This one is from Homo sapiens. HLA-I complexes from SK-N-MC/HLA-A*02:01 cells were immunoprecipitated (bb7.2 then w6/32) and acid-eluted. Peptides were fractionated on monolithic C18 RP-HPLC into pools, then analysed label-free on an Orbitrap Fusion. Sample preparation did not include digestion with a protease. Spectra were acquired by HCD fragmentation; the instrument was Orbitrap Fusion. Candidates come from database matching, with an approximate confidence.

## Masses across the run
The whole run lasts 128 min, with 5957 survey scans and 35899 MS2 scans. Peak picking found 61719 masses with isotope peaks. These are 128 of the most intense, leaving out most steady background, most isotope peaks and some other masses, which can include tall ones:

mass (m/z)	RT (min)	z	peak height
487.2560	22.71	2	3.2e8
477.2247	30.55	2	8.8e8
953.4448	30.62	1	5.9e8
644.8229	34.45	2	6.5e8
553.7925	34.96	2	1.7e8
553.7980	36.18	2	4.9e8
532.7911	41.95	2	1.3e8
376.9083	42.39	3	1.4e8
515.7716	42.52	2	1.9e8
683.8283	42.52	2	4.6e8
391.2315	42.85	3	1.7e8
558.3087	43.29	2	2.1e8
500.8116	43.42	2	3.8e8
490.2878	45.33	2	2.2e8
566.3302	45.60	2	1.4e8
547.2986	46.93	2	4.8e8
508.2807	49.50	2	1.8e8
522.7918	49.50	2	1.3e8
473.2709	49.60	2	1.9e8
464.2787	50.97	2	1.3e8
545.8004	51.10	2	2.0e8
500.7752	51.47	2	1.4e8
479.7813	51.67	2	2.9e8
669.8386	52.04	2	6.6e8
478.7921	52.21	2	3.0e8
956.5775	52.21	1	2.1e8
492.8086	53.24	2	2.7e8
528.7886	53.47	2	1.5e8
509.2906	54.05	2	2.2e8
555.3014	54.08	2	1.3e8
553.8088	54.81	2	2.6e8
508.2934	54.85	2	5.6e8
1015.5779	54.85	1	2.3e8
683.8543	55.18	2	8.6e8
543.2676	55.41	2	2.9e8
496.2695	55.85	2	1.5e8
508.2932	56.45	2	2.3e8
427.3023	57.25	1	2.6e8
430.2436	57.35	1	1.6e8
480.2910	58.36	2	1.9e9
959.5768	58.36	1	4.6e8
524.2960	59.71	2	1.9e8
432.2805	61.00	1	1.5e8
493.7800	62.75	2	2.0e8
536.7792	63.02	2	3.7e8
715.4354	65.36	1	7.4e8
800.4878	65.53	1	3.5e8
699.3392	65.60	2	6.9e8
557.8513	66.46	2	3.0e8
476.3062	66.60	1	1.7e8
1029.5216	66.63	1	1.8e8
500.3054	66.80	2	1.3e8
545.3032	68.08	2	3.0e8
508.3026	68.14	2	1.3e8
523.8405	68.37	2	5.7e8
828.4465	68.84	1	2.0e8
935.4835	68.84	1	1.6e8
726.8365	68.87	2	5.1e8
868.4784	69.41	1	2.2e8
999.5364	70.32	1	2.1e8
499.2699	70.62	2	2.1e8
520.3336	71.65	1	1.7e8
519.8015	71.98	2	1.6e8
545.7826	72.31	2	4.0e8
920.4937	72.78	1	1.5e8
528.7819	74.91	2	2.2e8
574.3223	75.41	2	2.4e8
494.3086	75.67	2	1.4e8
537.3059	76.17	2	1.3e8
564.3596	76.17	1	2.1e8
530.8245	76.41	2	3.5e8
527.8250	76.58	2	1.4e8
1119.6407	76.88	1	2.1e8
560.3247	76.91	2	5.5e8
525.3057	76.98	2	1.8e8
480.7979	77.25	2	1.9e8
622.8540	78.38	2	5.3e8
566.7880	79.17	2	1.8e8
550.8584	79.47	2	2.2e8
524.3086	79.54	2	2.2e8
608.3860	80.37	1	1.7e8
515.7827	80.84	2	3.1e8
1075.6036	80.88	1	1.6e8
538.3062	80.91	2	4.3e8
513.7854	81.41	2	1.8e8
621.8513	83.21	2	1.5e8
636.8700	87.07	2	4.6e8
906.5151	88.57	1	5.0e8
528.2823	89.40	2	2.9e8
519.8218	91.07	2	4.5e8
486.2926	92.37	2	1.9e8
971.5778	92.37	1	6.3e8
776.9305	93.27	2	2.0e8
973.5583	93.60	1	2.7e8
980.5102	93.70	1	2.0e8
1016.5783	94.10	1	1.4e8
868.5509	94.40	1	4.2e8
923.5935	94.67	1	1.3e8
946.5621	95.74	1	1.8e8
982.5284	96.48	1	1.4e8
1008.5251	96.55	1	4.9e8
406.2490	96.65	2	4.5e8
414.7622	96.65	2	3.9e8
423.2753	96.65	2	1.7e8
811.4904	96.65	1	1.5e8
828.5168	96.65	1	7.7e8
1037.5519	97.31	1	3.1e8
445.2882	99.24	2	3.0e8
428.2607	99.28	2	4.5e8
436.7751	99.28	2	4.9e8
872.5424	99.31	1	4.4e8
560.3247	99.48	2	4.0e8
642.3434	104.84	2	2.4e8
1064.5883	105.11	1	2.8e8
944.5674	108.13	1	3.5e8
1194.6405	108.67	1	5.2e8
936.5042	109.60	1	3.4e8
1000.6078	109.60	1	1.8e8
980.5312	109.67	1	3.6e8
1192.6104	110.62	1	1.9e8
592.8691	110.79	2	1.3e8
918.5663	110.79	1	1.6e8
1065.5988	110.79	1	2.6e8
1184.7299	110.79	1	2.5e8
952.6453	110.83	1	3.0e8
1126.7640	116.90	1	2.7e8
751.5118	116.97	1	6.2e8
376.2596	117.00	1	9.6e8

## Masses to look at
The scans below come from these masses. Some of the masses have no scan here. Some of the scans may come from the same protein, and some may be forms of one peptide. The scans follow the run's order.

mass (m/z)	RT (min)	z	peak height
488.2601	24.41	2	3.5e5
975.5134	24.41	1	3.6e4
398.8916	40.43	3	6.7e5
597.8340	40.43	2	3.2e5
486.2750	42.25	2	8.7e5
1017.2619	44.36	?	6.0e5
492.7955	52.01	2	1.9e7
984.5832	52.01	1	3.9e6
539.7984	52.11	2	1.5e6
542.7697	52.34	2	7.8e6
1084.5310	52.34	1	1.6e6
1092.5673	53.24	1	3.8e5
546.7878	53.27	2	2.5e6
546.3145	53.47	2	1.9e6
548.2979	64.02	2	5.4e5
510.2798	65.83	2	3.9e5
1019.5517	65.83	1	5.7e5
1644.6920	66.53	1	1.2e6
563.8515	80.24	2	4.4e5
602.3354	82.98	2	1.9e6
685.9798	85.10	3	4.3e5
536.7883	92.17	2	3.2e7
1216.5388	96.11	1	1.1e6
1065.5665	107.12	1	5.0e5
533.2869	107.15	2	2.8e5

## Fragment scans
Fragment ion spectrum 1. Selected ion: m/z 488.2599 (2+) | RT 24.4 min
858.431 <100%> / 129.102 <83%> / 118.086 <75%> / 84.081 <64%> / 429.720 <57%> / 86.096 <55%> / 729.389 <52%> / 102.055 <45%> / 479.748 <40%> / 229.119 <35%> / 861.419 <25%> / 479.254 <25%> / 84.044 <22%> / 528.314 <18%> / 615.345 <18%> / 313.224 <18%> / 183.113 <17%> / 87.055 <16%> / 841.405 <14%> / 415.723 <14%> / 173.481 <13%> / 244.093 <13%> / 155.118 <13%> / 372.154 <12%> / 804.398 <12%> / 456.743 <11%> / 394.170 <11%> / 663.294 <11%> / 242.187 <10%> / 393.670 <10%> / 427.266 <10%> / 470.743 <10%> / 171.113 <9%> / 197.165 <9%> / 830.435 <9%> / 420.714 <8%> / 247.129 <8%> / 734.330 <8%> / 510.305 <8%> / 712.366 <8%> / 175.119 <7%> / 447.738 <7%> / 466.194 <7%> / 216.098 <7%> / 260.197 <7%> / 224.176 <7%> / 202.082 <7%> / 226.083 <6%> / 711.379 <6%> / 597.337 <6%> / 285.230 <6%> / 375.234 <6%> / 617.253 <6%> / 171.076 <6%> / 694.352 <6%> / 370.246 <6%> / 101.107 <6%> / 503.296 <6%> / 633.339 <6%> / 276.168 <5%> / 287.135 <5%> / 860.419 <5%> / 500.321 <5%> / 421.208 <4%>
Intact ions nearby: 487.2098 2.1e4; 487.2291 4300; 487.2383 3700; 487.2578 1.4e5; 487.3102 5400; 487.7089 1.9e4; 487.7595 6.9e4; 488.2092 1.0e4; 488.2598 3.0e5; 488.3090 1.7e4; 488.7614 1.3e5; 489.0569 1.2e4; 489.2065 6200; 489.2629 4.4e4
Peak identities: [(84.044, "immonium E-H2O"), (84.081, "immonium K-NH3"), (86.096, "immonium L/I"), (87.055, "immonium N"), (101.107, "a1"), (102.055, "immonium E"), (118.086, "y1"), (202.082, "int. SN"), (216.098, "int. GGT"), (224.176, "b2-H2O"), (226.083, "int. NE-H2O"), (229.119, "y2-H2O"), (242.187, "b2"), (244.093, "int. NE"), (247.129, "y2"), (285.230, "a3"), (287.135, "int. AGGT"), (313.224, "b3"), (370.246, "b4"), (420.714, "b9-H2O++"), (421.208, "b9-NH3++"), (427.266, "b5"), (429.720, "b9++"), (479.254, "precursor-H2O++"), (479.748, "precursor-NH3++"), (500.321, "a6"), (510.305, "b6-H2O"), (528.314, "b6"), (597.337, "b7-H2O"), (615.345, "b7"), (663.294, "y7"), (711.379, "b8-H2O"), (712.366, "b8-NH3"), (729.389, "b8"), (734.330, "y8"), (830.435, "a9"), (841.405, "b9-NH3"), (858.431, "b9")]
Top candidate: KIAGGTSNEV [near certain]
From: Epithelial splicing regulatory protein 1 (ESRP1, Q6NXG1)

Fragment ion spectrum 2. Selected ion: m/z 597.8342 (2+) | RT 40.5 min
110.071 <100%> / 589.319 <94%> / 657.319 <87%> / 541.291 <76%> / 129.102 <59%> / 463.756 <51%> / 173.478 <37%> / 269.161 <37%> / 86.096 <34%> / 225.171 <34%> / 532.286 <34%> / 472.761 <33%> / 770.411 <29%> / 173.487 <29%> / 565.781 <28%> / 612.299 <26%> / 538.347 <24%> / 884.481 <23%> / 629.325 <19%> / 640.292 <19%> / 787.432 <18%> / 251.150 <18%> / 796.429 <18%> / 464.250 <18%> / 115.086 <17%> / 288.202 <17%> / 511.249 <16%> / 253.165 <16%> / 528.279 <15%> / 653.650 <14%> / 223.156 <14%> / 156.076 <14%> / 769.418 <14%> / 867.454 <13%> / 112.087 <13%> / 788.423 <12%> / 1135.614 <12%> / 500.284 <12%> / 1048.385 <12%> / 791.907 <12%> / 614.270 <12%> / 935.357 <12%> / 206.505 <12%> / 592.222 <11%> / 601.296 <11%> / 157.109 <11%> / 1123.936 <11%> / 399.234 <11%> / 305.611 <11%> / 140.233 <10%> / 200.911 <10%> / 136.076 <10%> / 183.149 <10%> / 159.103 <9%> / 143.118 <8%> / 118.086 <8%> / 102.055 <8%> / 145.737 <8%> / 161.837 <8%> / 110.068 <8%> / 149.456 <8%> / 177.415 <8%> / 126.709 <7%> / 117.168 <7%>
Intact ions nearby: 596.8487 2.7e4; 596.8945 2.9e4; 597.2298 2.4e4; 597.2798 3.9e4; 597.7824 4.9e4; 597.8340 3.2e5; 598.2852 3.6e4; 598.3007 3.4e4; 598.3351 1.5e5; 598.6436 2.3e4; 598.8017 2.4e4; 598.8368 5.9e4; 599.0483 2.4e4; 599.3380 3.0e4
Peak identities: [(86.096, "immonium L/I"), (102.055, "immonium E"), (110.071, "immonium H"), (112.087, "immonium R-NH3"), (251.150, "y2-H2O"), (253.165, "b2-NH3"), (269.161, "y2"), (399.234, "b3"), (463.756, "b7++"), (500.284, "a4"), (511.249, "b4-NH3"), (528.279, "b4"), (532.286, "b8++"), (538.347, "y4"), (589.319, "precursor-NH3++"), (629.325, "a5"), (640.292, "b5-NH3"), (657.319, "b5"), (770.411, "b6"), (796.429, "y6")]
Top candidate: RLEEEIRHL [near certain]
From: Desmin (DES, P17661)

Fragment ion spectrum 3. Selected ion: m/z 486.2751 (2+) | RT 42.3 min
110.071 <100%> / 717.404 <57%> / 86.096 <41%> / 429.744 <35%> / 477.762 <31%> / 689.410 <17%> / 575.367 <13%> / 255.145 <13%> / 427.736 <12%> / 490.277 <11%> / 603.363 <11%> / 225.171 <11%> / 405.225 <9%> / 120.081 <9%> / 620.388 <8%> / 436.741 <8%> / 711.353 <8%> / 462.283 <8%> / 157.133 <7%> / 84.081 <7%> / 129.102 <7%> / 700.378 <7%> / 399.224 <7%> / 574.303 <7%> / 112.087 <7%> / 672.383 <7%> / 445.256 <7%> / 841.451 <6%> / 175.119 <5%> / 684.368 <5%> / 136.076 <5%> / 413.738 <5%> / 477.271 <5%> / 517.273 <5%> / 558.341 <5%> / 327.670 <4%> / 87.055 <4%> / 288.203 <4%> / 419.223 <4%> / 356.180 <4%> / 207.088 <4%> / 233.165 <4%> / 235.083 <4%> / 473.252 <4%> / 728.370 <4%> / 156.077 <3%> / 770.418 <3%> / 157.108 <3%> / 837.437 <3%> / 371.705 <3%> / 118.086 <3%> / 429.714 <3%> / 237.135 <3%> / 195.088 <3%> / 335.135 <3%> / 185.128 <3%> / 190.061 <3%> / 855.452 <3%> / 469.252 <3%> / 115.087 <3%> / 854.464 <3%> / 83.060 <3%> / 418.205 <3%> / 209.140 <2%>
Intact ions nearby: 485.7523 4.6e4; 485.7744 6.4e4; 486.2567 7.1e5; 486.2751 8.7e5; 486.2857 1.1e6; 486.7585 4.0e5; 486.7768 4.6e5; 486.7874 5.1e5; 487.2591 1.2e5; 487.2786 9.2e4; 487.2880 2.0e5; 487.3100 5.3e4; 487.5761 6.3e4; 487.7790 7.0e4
Peak identities: [(86.096, "immonium L/I"), (87.055, "immonium N"), (110.071, "immonium H"), (112.087, "immonium R-NH3"), (118.086, "y1"), (136.076, "immonium Y"), (237.135, "y2-H2O"), (255.145, "y2"), (419.223, "b7-NH3++"), (427.736, "b7++"), (462.283, "a4"), (473.252, "b4-NH3"), (477.271, "precursor-H2O++"), (477.762, "precursor-NH3++"), (490.277, "b4"), (575.367, "a5"), (603.363, "b5"), (689.410, "a6"), (700.378, "b6-NH3"), (717.404, "b6"), (837.437, "b7-NH3"), (854.464, "b7")]
Top candidate: RLGYLNHV [likely]
From: CDK-activating kinase assembly factor MAT1 (MNAT1, P51948), if the peptide is right

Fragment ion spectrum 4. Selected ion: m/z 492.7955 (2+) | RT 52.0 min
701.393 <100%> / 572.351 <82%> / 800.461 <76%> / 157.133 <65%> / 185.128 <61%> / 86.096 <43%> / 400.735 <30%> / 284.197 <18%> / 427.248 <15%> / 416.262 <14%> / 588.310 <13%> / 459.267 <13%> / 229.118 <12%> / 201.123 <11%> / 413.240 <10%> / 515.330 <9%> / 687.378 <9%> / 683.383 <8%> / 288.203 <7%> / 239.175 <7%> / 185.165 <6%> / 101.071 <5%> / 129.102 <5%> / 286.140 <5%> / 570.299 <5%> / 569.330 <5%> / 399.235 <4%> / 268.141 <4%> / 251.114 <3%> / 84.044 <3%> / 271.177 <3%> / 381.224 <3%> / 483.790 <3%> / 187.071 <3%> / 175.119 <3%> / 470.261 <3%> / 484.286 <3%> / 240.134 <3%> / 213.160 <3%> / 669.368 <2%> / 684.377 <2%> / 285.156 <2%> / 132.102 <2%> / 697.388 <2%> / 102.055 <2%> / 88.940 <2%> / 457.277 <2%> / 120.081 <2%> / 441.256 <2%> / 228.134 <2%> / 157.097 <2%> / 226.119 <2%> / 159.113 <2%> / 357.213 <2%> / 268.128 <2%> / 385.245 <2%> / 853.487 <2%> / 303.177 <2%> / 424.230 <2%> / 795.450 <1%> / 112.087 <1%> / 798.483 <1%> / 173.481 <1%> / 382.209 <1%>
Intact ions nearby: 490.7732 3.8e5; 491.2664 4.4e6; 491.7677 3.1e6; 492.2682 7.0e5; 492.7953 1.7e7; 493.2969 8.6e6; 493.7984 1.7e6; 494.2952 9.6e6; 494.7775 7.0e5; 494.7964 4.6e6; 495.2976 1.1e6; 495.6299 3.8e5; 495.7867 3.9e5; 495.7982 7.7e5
Peak identities: [(84.044, "immonium E-H2O"), (86.096, "immonium L/I"), (101.071, "immonium Q"), (102.055, "immonium E"), (112.087, "immonium R-NH3"), (129.102, "int. GV-CO"), (132.102, "y1"), (157.097, "int. GV"), (157.133, "a2"), (185.128, "b2"), (185.165, "int. LV-CO"), (187.071, "int. EG"), (201.123, "int. VE-CO"), (213.160, "int. LV"), (228.134, "int. VQ"), (229.118, "int. VE"), (268.128, "int. VEG-H2O"), (271.177, "y2-NH3"), (284.197, "b3"), (285.156, "int. GVQ"), (286.140, "int. VEG"), (288.203, "y2"), (385.245, "a4"), (399.235, "y3-NH3"), (400.735, "y7++"), (413.240, "b4"), (416.262, "y3"), (427.248, "b8++"), (441.256, "int. GVQR"), (457.277, "y8++"), (470.261, "b5"), (483.790, "precursor-H2O++"), (484.286, "precursor-NH3++"), (515.330, "y4"), (569.330, "b6"), (572.351, "y5"), (683.383, "y6-H2O"), (697.388, "b7"), (701.393, "y6"), (800.461, "y7"), (853.487, "b8")]
Top candidate: ALVEGVQRL [near certain]
From: Phospholipid-transporting ATPase IH (ATP11A, P98196)

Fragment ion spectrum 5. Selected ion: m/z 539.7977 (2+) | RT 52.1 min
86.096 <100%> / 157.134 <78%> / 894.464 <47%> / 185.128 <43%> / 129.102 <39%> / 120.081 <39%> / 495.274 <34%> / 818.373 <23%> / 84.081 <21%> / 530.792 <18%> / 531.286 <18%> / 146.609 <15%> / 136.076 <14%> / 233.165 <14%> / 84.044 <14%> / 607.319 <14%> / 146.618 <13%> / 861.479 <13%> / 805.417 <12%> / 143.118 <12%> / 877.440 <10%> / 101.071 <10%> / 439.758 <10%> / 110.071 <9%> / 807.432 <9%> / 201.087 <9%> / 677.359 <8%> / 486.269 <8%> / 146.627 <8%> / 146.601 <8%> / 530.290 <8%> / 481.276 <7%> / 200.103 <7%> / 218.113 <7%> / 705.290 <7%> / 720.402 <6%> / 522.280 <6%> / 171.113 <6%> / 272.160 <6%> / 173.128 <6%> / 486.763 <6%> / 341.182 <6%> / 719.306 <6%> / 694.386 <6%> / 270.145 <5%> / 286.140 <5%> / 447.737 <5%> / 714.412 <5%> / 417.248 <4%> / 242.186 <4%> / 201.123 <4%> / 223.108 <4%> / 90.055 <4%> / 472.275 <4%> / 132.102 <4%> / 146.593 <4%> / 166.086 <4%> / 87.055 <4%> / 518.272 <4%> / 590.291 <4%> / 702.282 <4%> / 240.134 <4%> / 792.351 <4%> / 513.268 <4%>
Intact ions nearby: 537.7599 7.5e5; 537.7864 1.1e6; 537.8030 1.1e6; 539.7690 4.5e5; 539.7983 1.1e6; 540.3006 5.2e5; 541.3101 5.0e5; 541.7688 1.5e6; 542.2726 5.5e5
Peak identities: [(84.044, "immonium Q-NH3"), (84.081, "immonium K-NH3"), (86.096, "immonium L/I"), (87.055, "immonium N"), (90.055, "y1"), (101.071, "immonium Q"), (120.081, "immonium F"), (157.134, "a2"), (173.128, "int. LS-CO"), (185.128, "b2"), (200.103, "y2-H2O"), (201.087, "y2-NH3"), (201.123, "int. LS"), (218.113, "y2"), (242.186, "int. LK"), (272.160, "b3"), (341.182, "b4-H2O"), (447.737, "y8++"), (472.275, "b5"), (486.269, "b9-H2O++"), (486.763, "b9-NH3++"), (495.274, "b9++"), (518.272, "int. KNFQ"), (530.792, "precursor-H2O++"), (531.286, "precursor-NH3++"), (590.291, "y5-NH3"), (607.319, "y5"), (714.412, "b7"), (720.402, "y6"), (807.432, "y7"), (861.479, "b8"), (877.440, "y8-NH3"), (894.464, "y8")]
Top candidate: ALSSLKNFQA [near certain]
From: E3 SUMO-protein ligase NSE2 (NSMCE2, Q96MF7)

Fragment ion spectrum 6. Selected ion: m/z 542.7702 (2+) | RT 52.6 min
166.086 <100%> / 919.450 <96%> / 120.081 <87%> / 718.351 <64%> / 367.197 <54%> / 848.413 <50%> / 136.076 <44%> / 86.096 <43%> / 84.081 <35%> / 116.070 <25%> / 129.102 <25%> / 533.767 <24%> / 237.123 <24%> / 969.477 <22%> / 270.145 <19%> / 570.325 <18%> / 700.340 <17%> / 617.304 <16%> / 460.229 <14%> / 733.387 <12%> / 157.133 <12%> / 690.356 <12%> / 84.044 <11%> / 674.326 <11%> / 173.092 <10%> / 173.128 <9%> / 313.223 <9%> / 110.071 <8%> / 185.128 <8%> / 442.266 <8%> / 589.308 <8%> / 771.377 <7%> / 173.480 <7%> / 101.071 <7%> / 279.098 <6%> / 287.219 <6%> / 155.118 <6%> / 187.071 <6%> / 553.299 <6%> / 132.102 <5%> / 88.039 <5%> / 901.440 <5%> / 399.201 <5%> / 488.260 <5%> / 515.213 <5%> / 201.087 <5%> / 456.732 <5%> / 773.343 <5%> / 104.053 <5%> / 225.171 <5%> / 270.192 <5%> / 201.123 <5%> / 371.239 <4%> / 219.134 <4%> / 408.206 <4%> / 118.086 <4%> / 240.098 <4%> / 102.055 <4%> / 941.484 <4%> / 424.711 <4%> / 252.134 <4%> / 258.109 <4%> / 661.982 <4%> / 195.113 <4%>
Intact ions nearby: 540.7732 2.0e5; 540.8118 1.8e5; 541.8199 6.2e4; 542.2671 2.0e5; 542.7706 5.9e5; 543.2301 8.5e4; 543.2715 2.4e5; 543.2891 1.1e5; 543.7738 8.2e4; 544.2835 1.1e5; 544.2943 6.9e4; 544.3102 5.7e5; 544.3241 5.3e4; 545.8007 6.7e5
Peak identities: [(84.044, "immonium E-H2O"), (84.081, "immonium K-NH3"), (86.096, "immonium L/I"), (88.039, "immonium D"), (101.071, "immonium Q"), (102.055, "immonium E"), (120.081, "immonium F"), (136.076, "immonium Y"), (157.133, "int. LA-CO"), (166.086, "y1"), (173.092, "int. AE-CO"), (185.128, "int. LA"), (187.071, "int. DA"), (201.087, "int. AE"), (237.123, "y2"), (240.098, "int. EQ-H2O"), (258.109, "int. EQ"), (279.098, "int. YD"), (313.223, "b3"), (367.197, "b6++"), (424.711, "b7++"), (442.266, "b4"), (460.229, "b8++"), (515.213, "y4"), (533.767, "precursor-H2O++"), (553.299, "b5-NH3"), (570.325, "b5"), (733.387, "b6"), (848.413, "b7"), (901.440, "b8-H2O"), (919.450, "b8")]
Top candidate: KLAEQYDAF [near certain]
From: Akirin-2 (AKIRIN2, Q53H80)

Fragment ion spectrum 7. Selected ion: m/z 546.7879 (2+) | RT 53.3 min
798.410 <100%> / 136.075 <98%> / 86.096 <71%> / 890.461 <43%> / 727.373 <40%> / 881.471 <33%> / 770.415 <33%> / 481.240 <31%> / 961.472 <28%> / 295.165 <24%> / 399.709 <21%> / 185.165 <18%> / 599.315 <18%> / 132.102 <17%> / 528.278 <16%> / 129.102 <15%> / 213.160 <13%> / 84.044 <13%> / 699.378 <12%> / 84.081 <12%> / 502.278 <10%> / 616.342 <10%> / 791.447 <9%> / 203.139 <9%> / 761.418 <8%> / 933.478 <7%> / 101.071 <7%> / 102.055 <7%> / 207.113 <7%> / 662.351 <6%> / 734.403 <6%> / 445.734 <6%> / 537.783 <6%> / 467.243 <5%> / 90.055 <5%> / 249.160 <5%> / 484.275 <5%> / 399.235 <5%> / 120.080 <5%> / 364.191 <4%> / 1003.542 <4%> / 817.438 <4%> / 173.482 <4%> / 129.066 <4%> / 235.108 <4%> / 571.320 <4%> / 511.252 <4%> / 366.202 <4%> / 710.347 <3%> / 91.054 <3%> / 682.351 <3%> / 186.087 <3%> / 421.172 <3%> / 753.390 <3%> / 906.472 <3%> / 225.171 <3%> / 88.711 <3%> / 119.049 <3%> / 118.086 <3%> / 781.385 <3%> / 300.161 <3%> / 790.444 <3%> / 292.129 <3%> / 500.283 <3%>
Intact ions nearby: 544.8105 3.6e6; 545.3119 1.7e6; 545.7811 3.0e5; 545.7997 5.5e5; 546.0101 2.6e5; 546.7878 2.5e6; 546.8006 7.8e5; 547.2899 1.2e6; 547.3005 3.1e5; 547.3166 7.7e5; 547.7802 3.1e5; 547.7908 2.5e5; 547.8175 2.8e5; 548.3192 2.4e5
Peak identities: [(84.044, "immonium E-H2O"), (86.096, "immonium L/I"), (101.071, "immonium Q"), (102.055, "immonium E"), (132.102, "y1"), (136.075, "immonium Y"), (207.113, "int. AY-CO"), (235.108, "int. AY"), (295.165, "y2"), (300.161, "b5++"), (364.191, "b6++"), (366.202, "y3"), (399.235, "b3"), (399.709, "b7++"), (481.240, "b8++"), (500.283, "a4"), (511.252, "b4-NH3"), (528.278, "b4"), (537.783, "precursor-H2O++"), (571.320, "a5"), (599.315, "b5"), (699.378, "a6"), (710.347, "b6-NH3"), (727.373, "b6"), (770.415, "a7"), (781.385, "b7-NH3"), (798.410, "b7"), (933.478, "a8"), (961.472, "b8")]
Top candidate: RLEEAQAYL [near certain]
From: Bargin (BARGIN, Q6ZT62) (or a close relative)
Probably co-isolated: KLYQEVEIA, 2+, precursor 546.80. Ions: y1 90.055, y2 203.139, b5 662.351, b6 761.418, b7 890.461, b8 1003.542

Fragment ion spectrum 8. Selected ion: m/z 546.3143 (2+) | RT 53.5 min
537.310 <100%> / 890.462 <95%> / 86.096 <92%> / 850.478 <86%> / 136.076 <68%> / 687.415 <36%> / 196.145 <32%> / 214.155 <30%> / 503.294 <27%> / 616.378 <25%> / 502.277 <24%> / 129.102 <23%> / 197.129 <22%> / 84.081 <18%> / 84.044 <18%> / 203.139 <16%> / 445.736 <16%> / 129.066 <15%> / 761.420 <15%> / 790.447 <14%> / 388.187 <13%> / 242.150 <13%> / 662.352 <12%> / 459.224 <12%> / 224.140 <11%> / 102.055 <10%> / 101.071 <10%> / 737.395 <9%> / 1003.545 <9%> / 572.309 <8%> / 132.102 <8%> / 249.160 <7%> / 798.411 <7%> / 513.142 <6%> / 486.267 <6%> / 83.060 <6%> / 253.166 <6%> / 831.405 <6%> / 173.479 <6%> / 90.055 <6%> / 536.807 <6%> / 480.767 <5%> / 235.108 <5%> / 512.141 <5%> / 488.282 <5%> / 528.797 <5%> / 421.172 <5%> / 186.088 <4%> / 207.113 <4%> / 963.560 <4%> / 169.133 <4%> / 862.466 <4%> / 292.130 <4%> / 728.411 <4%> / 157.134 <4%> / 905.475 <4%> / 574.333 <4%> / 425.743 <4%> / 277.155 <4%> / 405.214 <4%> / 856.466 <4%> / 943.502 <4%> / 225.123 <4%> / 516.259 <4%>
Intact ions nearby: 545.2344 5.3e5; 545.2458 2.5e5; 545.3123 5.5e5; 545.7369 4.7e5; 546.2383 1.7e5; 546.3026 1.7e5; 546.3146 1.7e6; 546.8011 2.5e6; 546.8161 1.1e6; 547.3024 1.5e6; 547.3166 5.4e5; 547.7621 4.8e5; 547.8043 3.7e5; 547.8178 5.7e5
Peak identities: [(84.044, "immonium Q-NH3"), (86.096, "immonium L/I"), (101.071, "a1"), (132.102, "y1"), (136.076, "immonium Y"), (207.113, "int. YA-CO"), (214.155, "a2"), (224.140, "b2-H2O"), (225.123, "b2-NH3"), (235.108, "int. YA"), (242.150, "b2"), (249.160, "int. IY-CO"), (277.155, "int. IY"), (388.187, "b3-NH3"), (405.214, "b3"), (425.743, "y7++"), (459.224, "b4-NH3"), (480.767, "b8++"), (486.267, "y4-NH3"), (503.294, "y4"), (537.310, "precursor-H2O++"), (572.309, "b5-NH3"), (616.378, "y5"), (687.415, "y6"), (728.411, "b6-NH3"), (850.478, "y7"), (856.466, "b7-NH3"), (943.502, "b8-NH3"), (963.560, "y8")]
Top candidate: QIYAIRQSI [near certain]
From: Small ribosomal subunit protein uS9 (RPS16, P62249)
Probably co-isolated: KLYQEVEIA, 2+, precursor 546.80. Ions: y1 90.055, y2 203.139, b5 662.352, b6 761.420, b7 890.462, b8 1003.545

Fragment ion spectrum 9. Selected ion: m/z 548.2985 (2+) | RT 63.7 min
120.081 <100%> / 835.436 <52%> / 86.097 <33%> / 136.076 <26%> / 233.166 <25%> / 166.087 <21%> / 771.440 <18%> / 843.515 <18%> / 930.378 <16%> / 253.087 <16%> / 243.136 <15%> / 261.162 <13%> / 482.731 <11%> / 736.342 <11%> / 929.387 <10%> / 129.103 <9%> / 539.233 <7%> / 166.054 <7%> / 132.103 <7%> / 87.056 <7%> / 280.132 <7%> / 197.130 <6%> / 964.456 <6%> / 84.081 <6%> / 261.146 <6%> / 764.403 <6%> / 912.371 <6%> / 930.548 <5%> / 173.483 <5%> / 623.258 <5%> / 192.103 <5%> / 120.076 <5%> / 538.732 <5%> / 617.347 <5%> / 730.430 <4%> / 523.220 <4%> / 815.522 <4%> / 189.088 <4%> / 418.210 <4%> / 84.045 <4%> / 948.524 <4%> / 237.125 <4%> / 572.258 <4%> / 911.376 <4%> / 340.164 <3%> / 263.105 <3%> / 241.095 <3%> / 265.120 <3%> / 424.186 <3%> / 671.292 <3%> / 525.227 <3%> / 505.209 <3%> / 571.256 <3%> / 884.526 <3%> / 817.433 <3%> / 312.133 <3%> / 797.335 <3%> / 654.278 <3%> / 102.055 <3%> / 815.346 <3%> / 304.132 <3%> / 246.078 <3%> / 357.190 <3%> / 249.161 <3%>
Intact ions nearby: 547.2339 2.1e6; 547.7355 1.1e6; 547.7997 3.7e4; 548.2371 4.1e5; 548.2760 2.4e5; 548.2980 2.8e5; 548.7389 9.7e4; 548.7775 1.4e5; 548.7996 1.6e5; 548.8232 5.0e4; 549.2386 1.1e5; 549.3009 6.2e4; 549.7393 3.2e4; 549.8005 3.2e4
Peak identities: [(84.045, "immonium E-H2O"), (86.097, "immonium L/I"), (102.055, "immonium E"), (120.081, "immonium F"), (166.054, "y1"), (189.088, "y2-CH4SO"), (233.166, "a2"), (253.087, "y2"), (261.162, "b2"), (357.190, "int. AER"), (617.347, "b5"), (730.430, "b6"), (764.403, "y6"), (771.440, "y7-CH4SO"), (815.522, "a7"), (817.433, "y7-H2O"), (835.436, "y7"), (843.515, "b7"), (884.526, "y8-CH4SO"), (930.548, "b8"), (948.524, "y8")]
Top candidate: FLAERIISM(+15.99) [near certain]
From: Ubiquitin conjugation factor E4 A (UBE4A, Q14139)

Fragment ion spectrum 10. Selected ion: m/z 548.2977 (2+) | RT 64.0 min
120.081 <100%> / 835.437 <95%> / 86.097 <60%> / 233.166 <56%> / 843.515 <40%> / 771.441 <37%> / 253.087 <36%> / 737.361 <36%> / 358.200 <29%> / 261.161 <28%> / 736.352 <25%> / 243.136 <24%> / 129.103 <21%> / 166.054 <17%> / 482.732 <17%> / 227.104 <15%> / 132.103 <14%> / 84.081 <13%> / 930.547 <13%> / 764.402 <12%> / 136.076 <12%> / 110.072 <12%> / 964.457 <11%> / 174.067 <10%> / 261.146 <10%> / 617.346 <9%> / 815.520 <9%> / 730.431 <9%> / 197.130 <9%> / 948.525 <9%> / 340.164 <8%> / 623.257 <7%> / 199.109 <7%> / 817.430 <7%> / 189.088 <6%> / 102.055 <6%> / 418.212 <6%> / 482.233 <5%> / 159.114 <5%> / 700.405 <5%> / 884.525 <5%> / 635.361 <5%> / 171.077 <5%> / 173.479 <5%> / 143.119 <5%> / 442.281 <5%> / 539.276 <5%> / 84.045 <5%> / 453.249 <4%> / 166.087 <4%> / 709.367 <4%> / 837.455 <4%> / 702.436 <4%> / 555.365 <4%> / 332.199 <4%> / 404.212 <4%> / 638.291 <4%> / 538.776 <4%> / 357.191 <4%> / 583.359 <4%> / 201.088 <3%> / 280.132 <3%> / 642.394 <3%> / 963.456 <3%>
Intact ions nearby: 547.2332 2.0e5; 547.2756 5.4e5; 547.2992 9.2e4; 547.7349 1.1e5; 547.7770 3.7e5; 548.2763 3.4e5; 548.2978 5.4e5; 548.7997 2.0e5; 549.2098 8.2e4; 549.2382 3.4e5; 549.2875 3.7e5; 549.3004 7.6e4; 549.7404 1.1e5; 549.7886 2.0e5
Same precursor as scan 9 and at about the same time. Recurring here: scan 9's b6, b7, b8, y1, y2, y6, y7 and y8.
Peak identities: [(84.045, "immonium E-H2O"), (86.097, "immonium L/I"), (102.055, "immonium E"), (120.081, "immonium F"), (166.054, "y1"), (189.088, "y2-CH4SO"), (201.088, "int. AE"), (233.166, "a2"), (253.087, "y2"), (261.161, "b2"), (332.199, "b3"), (357.191, "int. AER"), (617.346, "b5"), (635.361, "y5"), (700.405, "y6-CH4SO"), (702.436, "a6"), (730.431, "b6"), (764.402, "y6"), (771.441, "y7-CH4SO"), (815.520, "a7"), (817.430, "y7-H2O"), (835.437, "y7"), (843.515, "b7"), (884.525, "y8-CH4SO"), (930.547, "b8"), (948.525, "y8")]
Top candidate: FLAERIISM(+15.99) [near certain]
From: Ubiquitin conjugation factor E4 A (UBE4A, Q14139)

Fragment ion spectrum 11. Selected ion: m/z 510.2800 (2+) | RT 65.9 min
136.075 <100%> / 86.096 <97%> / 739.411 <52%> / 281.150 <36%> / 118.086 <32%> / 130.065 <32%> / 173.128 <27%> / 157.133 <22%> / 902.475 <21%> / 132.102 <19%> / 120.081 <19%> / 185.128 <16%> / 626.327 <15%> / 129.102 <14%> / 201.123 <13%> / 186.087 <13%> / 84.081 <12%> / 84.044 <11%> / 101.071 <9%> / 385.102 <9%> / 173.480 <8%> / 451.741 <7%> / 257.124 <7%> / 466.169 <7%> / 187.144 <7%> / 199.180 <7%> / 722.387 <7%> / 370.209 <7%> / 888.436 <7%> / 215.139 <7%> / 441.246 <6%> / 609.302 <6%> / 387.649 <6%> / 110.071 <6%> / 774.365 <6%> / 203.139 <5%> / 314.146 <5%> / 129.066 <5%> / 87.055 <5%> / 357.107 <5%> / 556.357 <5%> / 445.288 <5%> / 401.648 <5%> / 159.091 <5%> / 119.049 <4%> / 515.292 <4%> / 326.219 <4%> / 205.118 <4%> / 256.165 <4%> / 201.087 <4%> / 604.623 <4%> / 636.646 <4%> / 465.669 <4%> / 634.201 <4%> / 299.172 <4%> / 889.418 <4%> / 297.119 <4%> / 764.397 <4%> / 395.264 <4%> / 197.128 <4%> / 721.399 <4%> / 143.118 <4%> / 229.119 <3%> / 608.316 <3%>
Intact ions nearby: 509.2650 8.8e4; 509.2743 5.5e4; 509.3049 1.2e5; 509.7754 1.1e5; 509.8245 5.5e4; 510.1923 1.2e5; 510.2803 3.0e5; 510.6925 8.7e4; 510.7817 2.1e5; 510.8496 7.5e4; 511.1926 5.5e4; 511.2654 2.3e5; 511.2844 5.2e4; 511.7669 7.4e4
Peak identities: [(84.044, "immonium Q-NH3"), (86.096, "immonium L/I"), (101.071, "immonium Q"), (118.086, "y1"), (129.066, "int. AG"), (136.075, "immonium Y"), (157.133, "a2"), (185.128, "b2"), (186.087, "int. GQ"), (256.165, "b3"), (257.124, "int. AGQ"), (281.150, "y2"), (299.172, "int. GQI"), (314.146, "int. QGQ"), (370.209, "int. LAGQ"), (441.246, "b5"), (608.316, "b7-H2O"), (609.302, "b7-NH3"), (626.327, "b7"), (721.399, "b8-H2O"), (722.387, "b8-NH3"), (739.411, "b8"), (764.397, "y7"), (902.475, "b9")]
Top candidate: ALAGQGQIYV [near certain]
From: Mannose-1-phosphate guanylyltransferase regulatory subunit alpha (GMPPA, Q96IJ6)

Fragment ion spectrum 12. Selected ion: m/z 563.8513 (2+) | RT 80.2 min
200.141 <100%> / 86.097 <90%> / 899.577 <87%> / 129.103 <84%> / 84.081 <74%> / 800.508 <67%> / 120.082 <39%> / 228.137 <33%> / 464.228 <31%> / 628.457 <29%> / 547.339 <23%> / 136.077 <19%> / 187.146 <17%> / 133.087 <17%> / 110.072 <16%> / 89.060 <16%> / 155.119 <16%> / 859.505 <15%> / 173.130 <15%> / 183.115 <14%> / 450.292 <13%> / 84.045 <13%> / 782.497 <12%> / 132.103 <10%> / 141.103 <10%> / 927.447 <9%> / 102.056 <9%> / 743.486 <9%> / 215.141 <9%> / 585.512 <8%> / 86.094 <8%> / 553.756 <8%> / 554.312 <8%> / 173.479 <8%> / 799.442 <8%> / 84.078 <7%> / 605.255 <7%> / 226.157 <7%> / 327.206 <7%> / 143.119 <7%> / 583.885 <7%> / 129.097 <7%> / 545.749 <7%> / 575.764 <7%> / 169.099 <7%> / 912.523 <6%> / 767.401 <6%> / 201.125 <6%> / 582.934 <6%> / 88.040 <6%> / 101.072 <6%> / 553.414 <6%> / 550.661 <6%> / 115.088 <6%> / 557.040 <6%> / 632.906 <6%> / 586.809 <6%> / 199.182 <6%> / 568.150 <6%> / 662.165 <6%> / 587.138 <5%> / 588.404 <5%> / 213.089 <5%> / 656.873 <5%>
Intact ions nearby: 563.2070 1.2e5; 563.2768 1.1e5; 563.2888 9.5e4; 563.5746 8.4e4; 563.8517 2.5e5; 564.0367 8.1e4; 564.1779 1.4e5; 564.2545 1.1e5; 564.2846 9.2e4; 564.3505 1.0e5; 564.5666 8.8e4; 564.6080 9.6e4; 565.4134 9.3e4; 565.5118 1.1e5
Peak identities: [(84.081, "immonium K-NH3"), (86.097, "immonium L/I"), (88.040, "immonium D"), (200.141, "a2"), (228.137, "b2"), (327.206, "b3"), (450.292, "y8++"), (628.457, "y5"), (743.486, "y6"), (782.497, "y7-H2O"), (800.508, "y7"), (899.577, "y8")]
Top candidate: NIVGDLLRKV [very likely]
From: Nuclear distribution protein nudE homolog 1 (NDE1, Q9NXR1) (or a close relative)

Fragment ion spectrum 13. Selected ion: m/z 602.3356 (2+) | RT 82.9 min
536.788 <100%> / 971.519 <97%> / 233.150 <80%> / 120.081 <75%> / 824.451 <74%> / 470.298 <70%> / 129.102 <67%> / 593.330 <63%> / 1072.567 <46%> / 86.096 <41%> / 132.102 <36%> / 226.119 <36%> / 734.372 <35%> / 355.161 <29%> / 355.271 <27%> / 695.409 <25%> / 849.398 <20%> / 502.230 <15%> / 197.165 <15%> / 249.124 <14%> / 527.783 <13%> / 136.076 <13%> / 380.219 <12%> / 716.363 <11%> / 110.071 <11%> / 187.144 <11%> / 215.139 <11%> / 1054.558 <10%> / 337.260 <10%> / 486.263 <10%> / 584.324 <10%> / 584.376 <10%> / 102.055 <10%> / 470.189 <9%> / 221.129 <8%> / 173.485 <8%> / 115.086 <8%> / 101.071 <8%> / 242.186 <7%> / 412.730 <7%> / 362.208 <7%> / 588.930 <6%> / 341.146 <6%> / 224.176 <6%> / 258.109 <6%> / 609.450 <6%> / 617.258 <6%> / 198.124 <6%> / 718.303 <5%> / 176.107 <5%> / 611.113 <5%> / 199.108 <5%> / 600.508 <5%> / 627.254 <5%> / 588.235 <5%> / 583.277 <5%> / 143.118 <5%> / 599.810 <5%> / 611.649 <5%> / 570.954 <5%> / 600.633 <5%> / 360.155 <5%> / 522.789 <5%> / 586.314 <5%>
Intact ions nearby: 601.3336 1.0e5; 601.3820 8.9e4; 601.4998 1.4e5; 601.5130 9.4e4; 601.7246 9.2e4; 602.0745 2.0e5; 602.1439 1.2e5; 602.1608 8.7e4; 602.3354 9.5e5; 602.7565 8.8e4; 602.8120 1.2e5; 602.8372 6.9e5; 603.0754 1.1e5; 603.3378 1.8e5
Peak identities: [(86.096, "immonium L/I"), (101.071, "immonium Q"), (102.055, "immonium E"), (120.081, "immonium F"), (132.102, "y1"), (198.124, "int. PQ-CO"), (215.139, "y2-H2O"), (221.129, "int. FT-CO"), (224.176, "b2-H2O"), (226.119, "int. PQ"), (233.150, "y2"), (242.186, "b2"), (249.124, "int. FT"), (258.109, "int. QE"), (337.260, "b3-H2O"), (341.146, "int. DPQ"), (355.161, "int. PQE"), (355.271, "b3"), (362.208, "y3-H2O"), (380.219, "y3"), (412.730, "b7++"), (470.189, "int. DPQE"), (470.298, "b4"), (486.263, "b8++"), (502.230, "int. PQEF"), (527.783, "b9-H2O++"), (536.788, "b9++"), (593.330, "precursor-H2O++"), (695.409, "b6"), (716.363, "y6-H2O"), (734.372, "y6"), (824.451, "b7"), (849.398, "y7"), (971.519, "b8"), (1054.558, "b9-H2O"), (1072.567, "b9")]
Top candidate: KLLDPQEFTL [near certain]
From: Tenascin (TNC, P24821)

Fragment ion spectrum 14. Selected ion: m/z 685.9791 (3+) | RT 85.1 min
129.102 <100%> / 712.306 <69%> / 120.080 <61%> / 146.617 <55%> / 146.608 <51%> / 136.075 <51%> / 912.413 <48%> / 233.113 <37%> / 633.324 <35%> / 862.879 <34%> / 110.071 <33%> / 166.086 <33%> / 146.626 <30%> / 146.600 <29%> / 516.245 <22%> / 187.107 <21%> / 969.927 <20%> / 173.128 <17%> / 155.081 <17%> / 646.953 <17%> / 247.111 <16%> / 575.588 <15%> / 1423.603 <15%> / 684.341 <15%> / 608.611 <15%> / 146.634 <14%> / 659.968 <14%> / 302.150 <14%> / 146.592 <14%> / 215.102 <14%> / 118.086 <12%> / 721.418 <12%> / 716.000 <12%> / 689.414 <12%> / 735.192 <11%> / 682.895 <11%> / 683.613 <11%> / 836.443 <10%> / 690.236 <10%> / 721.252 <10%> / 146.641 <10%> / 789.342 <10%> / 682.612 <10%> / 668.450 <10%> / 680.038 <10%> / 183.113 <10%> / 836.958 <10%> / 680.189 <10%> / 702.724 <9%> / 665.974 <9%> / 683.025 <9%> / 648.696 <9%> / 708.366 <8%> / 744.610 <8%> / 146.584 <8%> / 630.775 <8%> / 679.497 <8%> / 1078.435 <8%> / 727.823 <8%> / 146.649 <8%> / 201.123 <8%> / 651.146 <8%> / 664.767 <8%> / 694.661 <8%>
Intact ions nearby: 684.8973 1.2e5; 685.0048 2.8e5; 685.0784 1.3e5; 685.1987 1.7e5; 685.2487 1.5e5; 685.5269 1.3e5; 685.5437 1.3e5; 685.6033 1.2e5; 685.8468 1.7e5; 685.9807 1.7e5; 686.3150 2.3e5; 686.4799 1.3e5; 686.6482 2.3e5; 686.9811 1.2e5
Peak identities: -
Top candidate: no confident match

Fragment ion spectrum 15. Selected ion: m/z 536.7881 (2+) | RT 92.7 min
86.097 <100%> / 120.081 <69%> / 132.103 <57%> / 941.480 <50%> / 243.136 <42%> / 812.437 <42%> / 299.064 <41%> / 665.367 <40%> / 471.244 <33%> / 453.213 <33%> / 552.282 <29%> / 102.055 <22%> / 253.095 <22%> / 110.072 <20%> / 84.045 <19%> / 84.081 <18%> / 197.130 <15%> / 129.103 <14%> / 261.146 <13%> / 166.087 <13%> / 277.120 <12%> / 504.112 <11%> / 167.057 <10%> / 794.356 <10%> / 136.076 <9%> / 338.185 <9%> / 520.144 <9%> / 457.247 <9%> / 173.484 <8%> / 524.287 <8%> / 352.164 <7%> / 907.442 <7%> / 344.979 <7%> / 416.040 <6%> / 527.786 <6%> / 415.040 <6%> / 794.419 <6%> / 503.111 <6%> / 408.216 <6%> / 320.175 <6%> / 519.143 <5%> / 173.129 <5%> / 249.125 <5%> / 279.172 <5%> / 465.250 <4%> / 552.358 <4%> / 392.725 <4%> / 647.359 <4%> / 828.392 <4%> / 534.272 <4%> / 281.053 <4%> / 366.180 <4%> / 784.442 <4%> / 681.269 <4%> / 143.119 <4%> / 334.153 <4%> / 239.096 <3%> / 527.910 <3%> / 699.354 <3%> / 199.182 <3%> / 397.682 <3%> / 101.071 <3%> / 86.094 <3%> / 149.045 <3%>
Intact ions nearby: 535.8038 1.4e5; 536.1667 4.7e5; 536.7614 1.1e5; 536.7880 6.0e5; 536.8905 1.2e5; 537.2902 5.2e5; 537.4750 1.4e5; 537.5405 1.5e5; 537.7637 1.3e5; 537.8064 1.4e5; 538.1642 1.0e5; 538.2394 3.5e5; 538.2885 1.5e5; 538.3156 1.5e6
Peak identities: [(84.045, "immonium E-H2O"), (86.097, "immonium L/I"), (102.055, "immonium E"), (110.072, "immonium H"), (120.081, "immonium F"), (132.103, "y1"), (173.129, "a2"), (243.136, "y2-H2O"), (249.125, "int. FE-CO"), (253.095, "int. HD"), (261.146, "y2"), (277.120, "int. FE"), (320.175, "b3-H2O"), (338.185, "b3"), (352.164, "int. HDV"), (366.180, "int. LHD"), (408.216, "y3"), (453.213, "b4"), (465.250, "int. LHDV"), (471.244, "b8++"), (524.287, "a5"), (527.786, "precursor-H2O++"), (534.272, "b5-H2O"), (552.282, "b5"), (647.359, "b6-H2O"), (665.367, "b6"), (784.442, "a7"), (794.419, "b7-H2O"), (812.437, "b7"), (941.480, "b8")]
Top candidate: SLHDVLFEL [near certain]
From: Phospholipid-transporting ATPase IH (ATP11A, P98196)

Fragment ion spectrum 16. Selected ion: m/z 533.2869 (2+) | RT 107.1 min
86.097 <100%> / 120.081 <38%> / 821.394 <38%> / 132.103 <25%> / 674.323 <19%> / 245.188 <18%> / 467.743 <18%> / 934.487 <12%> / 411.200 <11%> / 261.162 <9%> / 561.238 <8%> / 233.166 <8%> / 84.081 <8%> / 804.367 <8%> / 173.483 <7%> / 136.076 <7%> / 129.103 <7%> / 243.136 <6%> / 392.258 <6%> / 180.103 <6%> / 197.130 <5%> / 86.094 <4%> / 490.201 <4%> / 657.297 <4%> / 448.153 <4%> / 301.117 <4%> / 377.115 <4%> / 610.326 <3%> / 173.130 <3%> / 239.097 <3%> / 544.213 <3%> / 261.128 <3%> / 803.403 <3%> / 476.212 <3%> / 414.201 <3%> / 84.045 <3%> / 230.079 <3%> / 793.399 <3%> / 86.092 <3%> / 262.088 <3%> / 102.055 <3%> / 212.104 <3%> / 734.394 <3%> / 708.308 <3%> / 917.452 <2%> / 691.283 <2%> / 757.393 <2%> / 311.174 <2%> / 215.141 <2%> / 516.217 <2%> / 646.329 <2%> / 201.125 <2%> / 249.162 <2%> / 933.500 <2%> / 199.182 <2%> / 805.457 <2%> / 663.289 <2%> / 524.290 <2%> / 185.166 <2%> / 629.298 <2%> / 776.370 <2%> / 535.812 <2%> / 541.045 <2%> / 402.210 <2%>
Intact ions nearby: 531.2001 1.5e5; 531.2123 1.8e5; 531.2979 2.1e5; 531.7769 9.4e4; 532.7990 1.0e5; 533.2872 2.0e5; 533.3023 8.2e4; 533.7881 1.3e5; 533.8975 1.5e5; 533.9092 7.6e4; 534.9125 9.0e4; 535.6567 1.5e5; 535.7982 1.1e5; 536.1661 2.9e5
Peak identities: [(86.097, "immonium L/I"), (120.081, "immonium F"), (132.103, "y1"), (197.130, "b2-CH4SO"), (230.079, "int. ND"), (233.166, "int. IF-CO"), (245.188, "y2"), (261.128, "b2"), (261.162, "int. IF"), (262.088, "int. M(+15.99)N"), (301.117, "int. NDA"), (311.174, "b3-CH4SO"), (377.115, "int. M(+15.99)ND"), (392.258, "y3"), (414.201, "int. NDAI"), (448.153, "int. M(+15.99)NDA"), (490.201, "b4"), (524.290, "precursor-H2O++"), (544.213, "b5-NH3"), (561.238, "b5"), (610.326, "b6-CH4SO"), (646.329, "a6"), (657.297, "b6-NH3"), (674.323, "b6"), (757.393, "b7-CH4SO"), (793.399, "a7"), (804.367, "b7-NH3"), (805.457, "y7"), (821.394, "b7"), (917.452, "b8-NH3"), (934.487, "b8")]
Top candidate: LM(+15.99)NDAIFLL [near certain]
From: Ubiquitin conjugation factor E4 A (UBE4A, Q14139)

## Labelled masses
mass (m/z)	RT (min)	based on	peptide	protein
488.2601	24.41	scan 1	KIAGGTSNEV	ESRP1
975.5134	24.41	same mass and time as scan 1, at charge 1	KIAGGTSNEV	ESRP1
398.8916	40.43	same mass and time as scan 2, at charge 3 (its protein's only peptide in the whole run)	RLEEEIRHL	DES (rests on one peptide)
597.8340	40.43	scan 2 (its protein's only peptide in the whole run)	RLEEEIRHL	DES (rests on one peptide)
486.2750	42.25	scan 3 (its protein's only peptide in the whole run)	RLGYLNHV (uncertain)	MNAT1, if the peptide is right (rests on one peptide)
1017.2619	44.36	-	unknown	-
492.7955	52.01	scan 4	ALVEGVQRL	ATP11A
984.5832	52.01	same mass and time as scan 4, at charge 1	ALVEGVQRL	ATP11A
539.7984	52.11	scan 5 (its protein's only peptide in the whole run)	ALSSLKNFQA	NSMCE2 (rests on one peptide)
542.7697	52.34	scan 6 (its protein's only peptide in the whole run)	KLAEQYDAF	AKIRIN2 (rests on one peptide)
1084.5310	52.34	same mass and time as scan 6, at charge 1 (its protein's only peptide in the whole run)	KLAEQYDAF	AKIRIN2 (rests on one peptide)
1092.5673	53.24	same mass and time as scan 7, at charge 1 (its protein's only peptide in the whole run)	RLEEAQAYL	BARGIN (or a close relative) (rests on one peptide)
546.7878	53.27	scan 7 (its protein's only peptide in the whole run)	RLEEAQAYL	BARGIN (or a close relative) (rests on one peptide)
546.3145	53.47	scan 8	QIYAIRQSI	RPS16
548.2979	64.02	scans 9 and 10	FLAERIISM(+15.99)	UBE4A
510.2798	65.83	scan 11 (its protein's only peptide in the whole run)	ALAGQGQIYV	GMPPA (rests on one peptide)
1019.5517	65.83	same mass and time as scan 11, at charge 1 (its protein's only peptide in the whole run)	ALAGQGQIYV	GMPPA (rests on one peptide)
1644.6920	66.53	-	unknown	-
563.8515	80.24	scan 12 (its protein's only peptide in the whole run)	NIVGDLLRKV	NDE1 (or a close relative) (rests on one peptide)
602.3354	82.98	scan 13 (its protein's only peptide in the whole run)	KLLDPQEFTL	TNC (rests on one peptide)
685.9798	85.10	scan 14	unknown	-
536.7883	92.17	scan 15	SLHDVLFEL	ATP11A
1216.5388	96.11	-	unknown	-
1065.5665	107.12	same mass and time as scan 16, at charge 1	LM(+15.99)NDAIFLL	UBE4A
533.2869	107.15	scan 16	LM(+15.99)NDAIFLL	UBE4A

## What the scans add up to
- Scans 4 and 15: 2 peptides of Phospholipid-transporting ATPase IH (ATP11A, P98196). These scans cover residues 513-521 and 722-730 of its 1134 residues.
- Scans 9, 10 and 16: 2 peptides of Ubiquitin conjugation factor E4 A (UBE4A, Q14139). These scans cover residues 791-799 and 872-880 of its 1066 residues.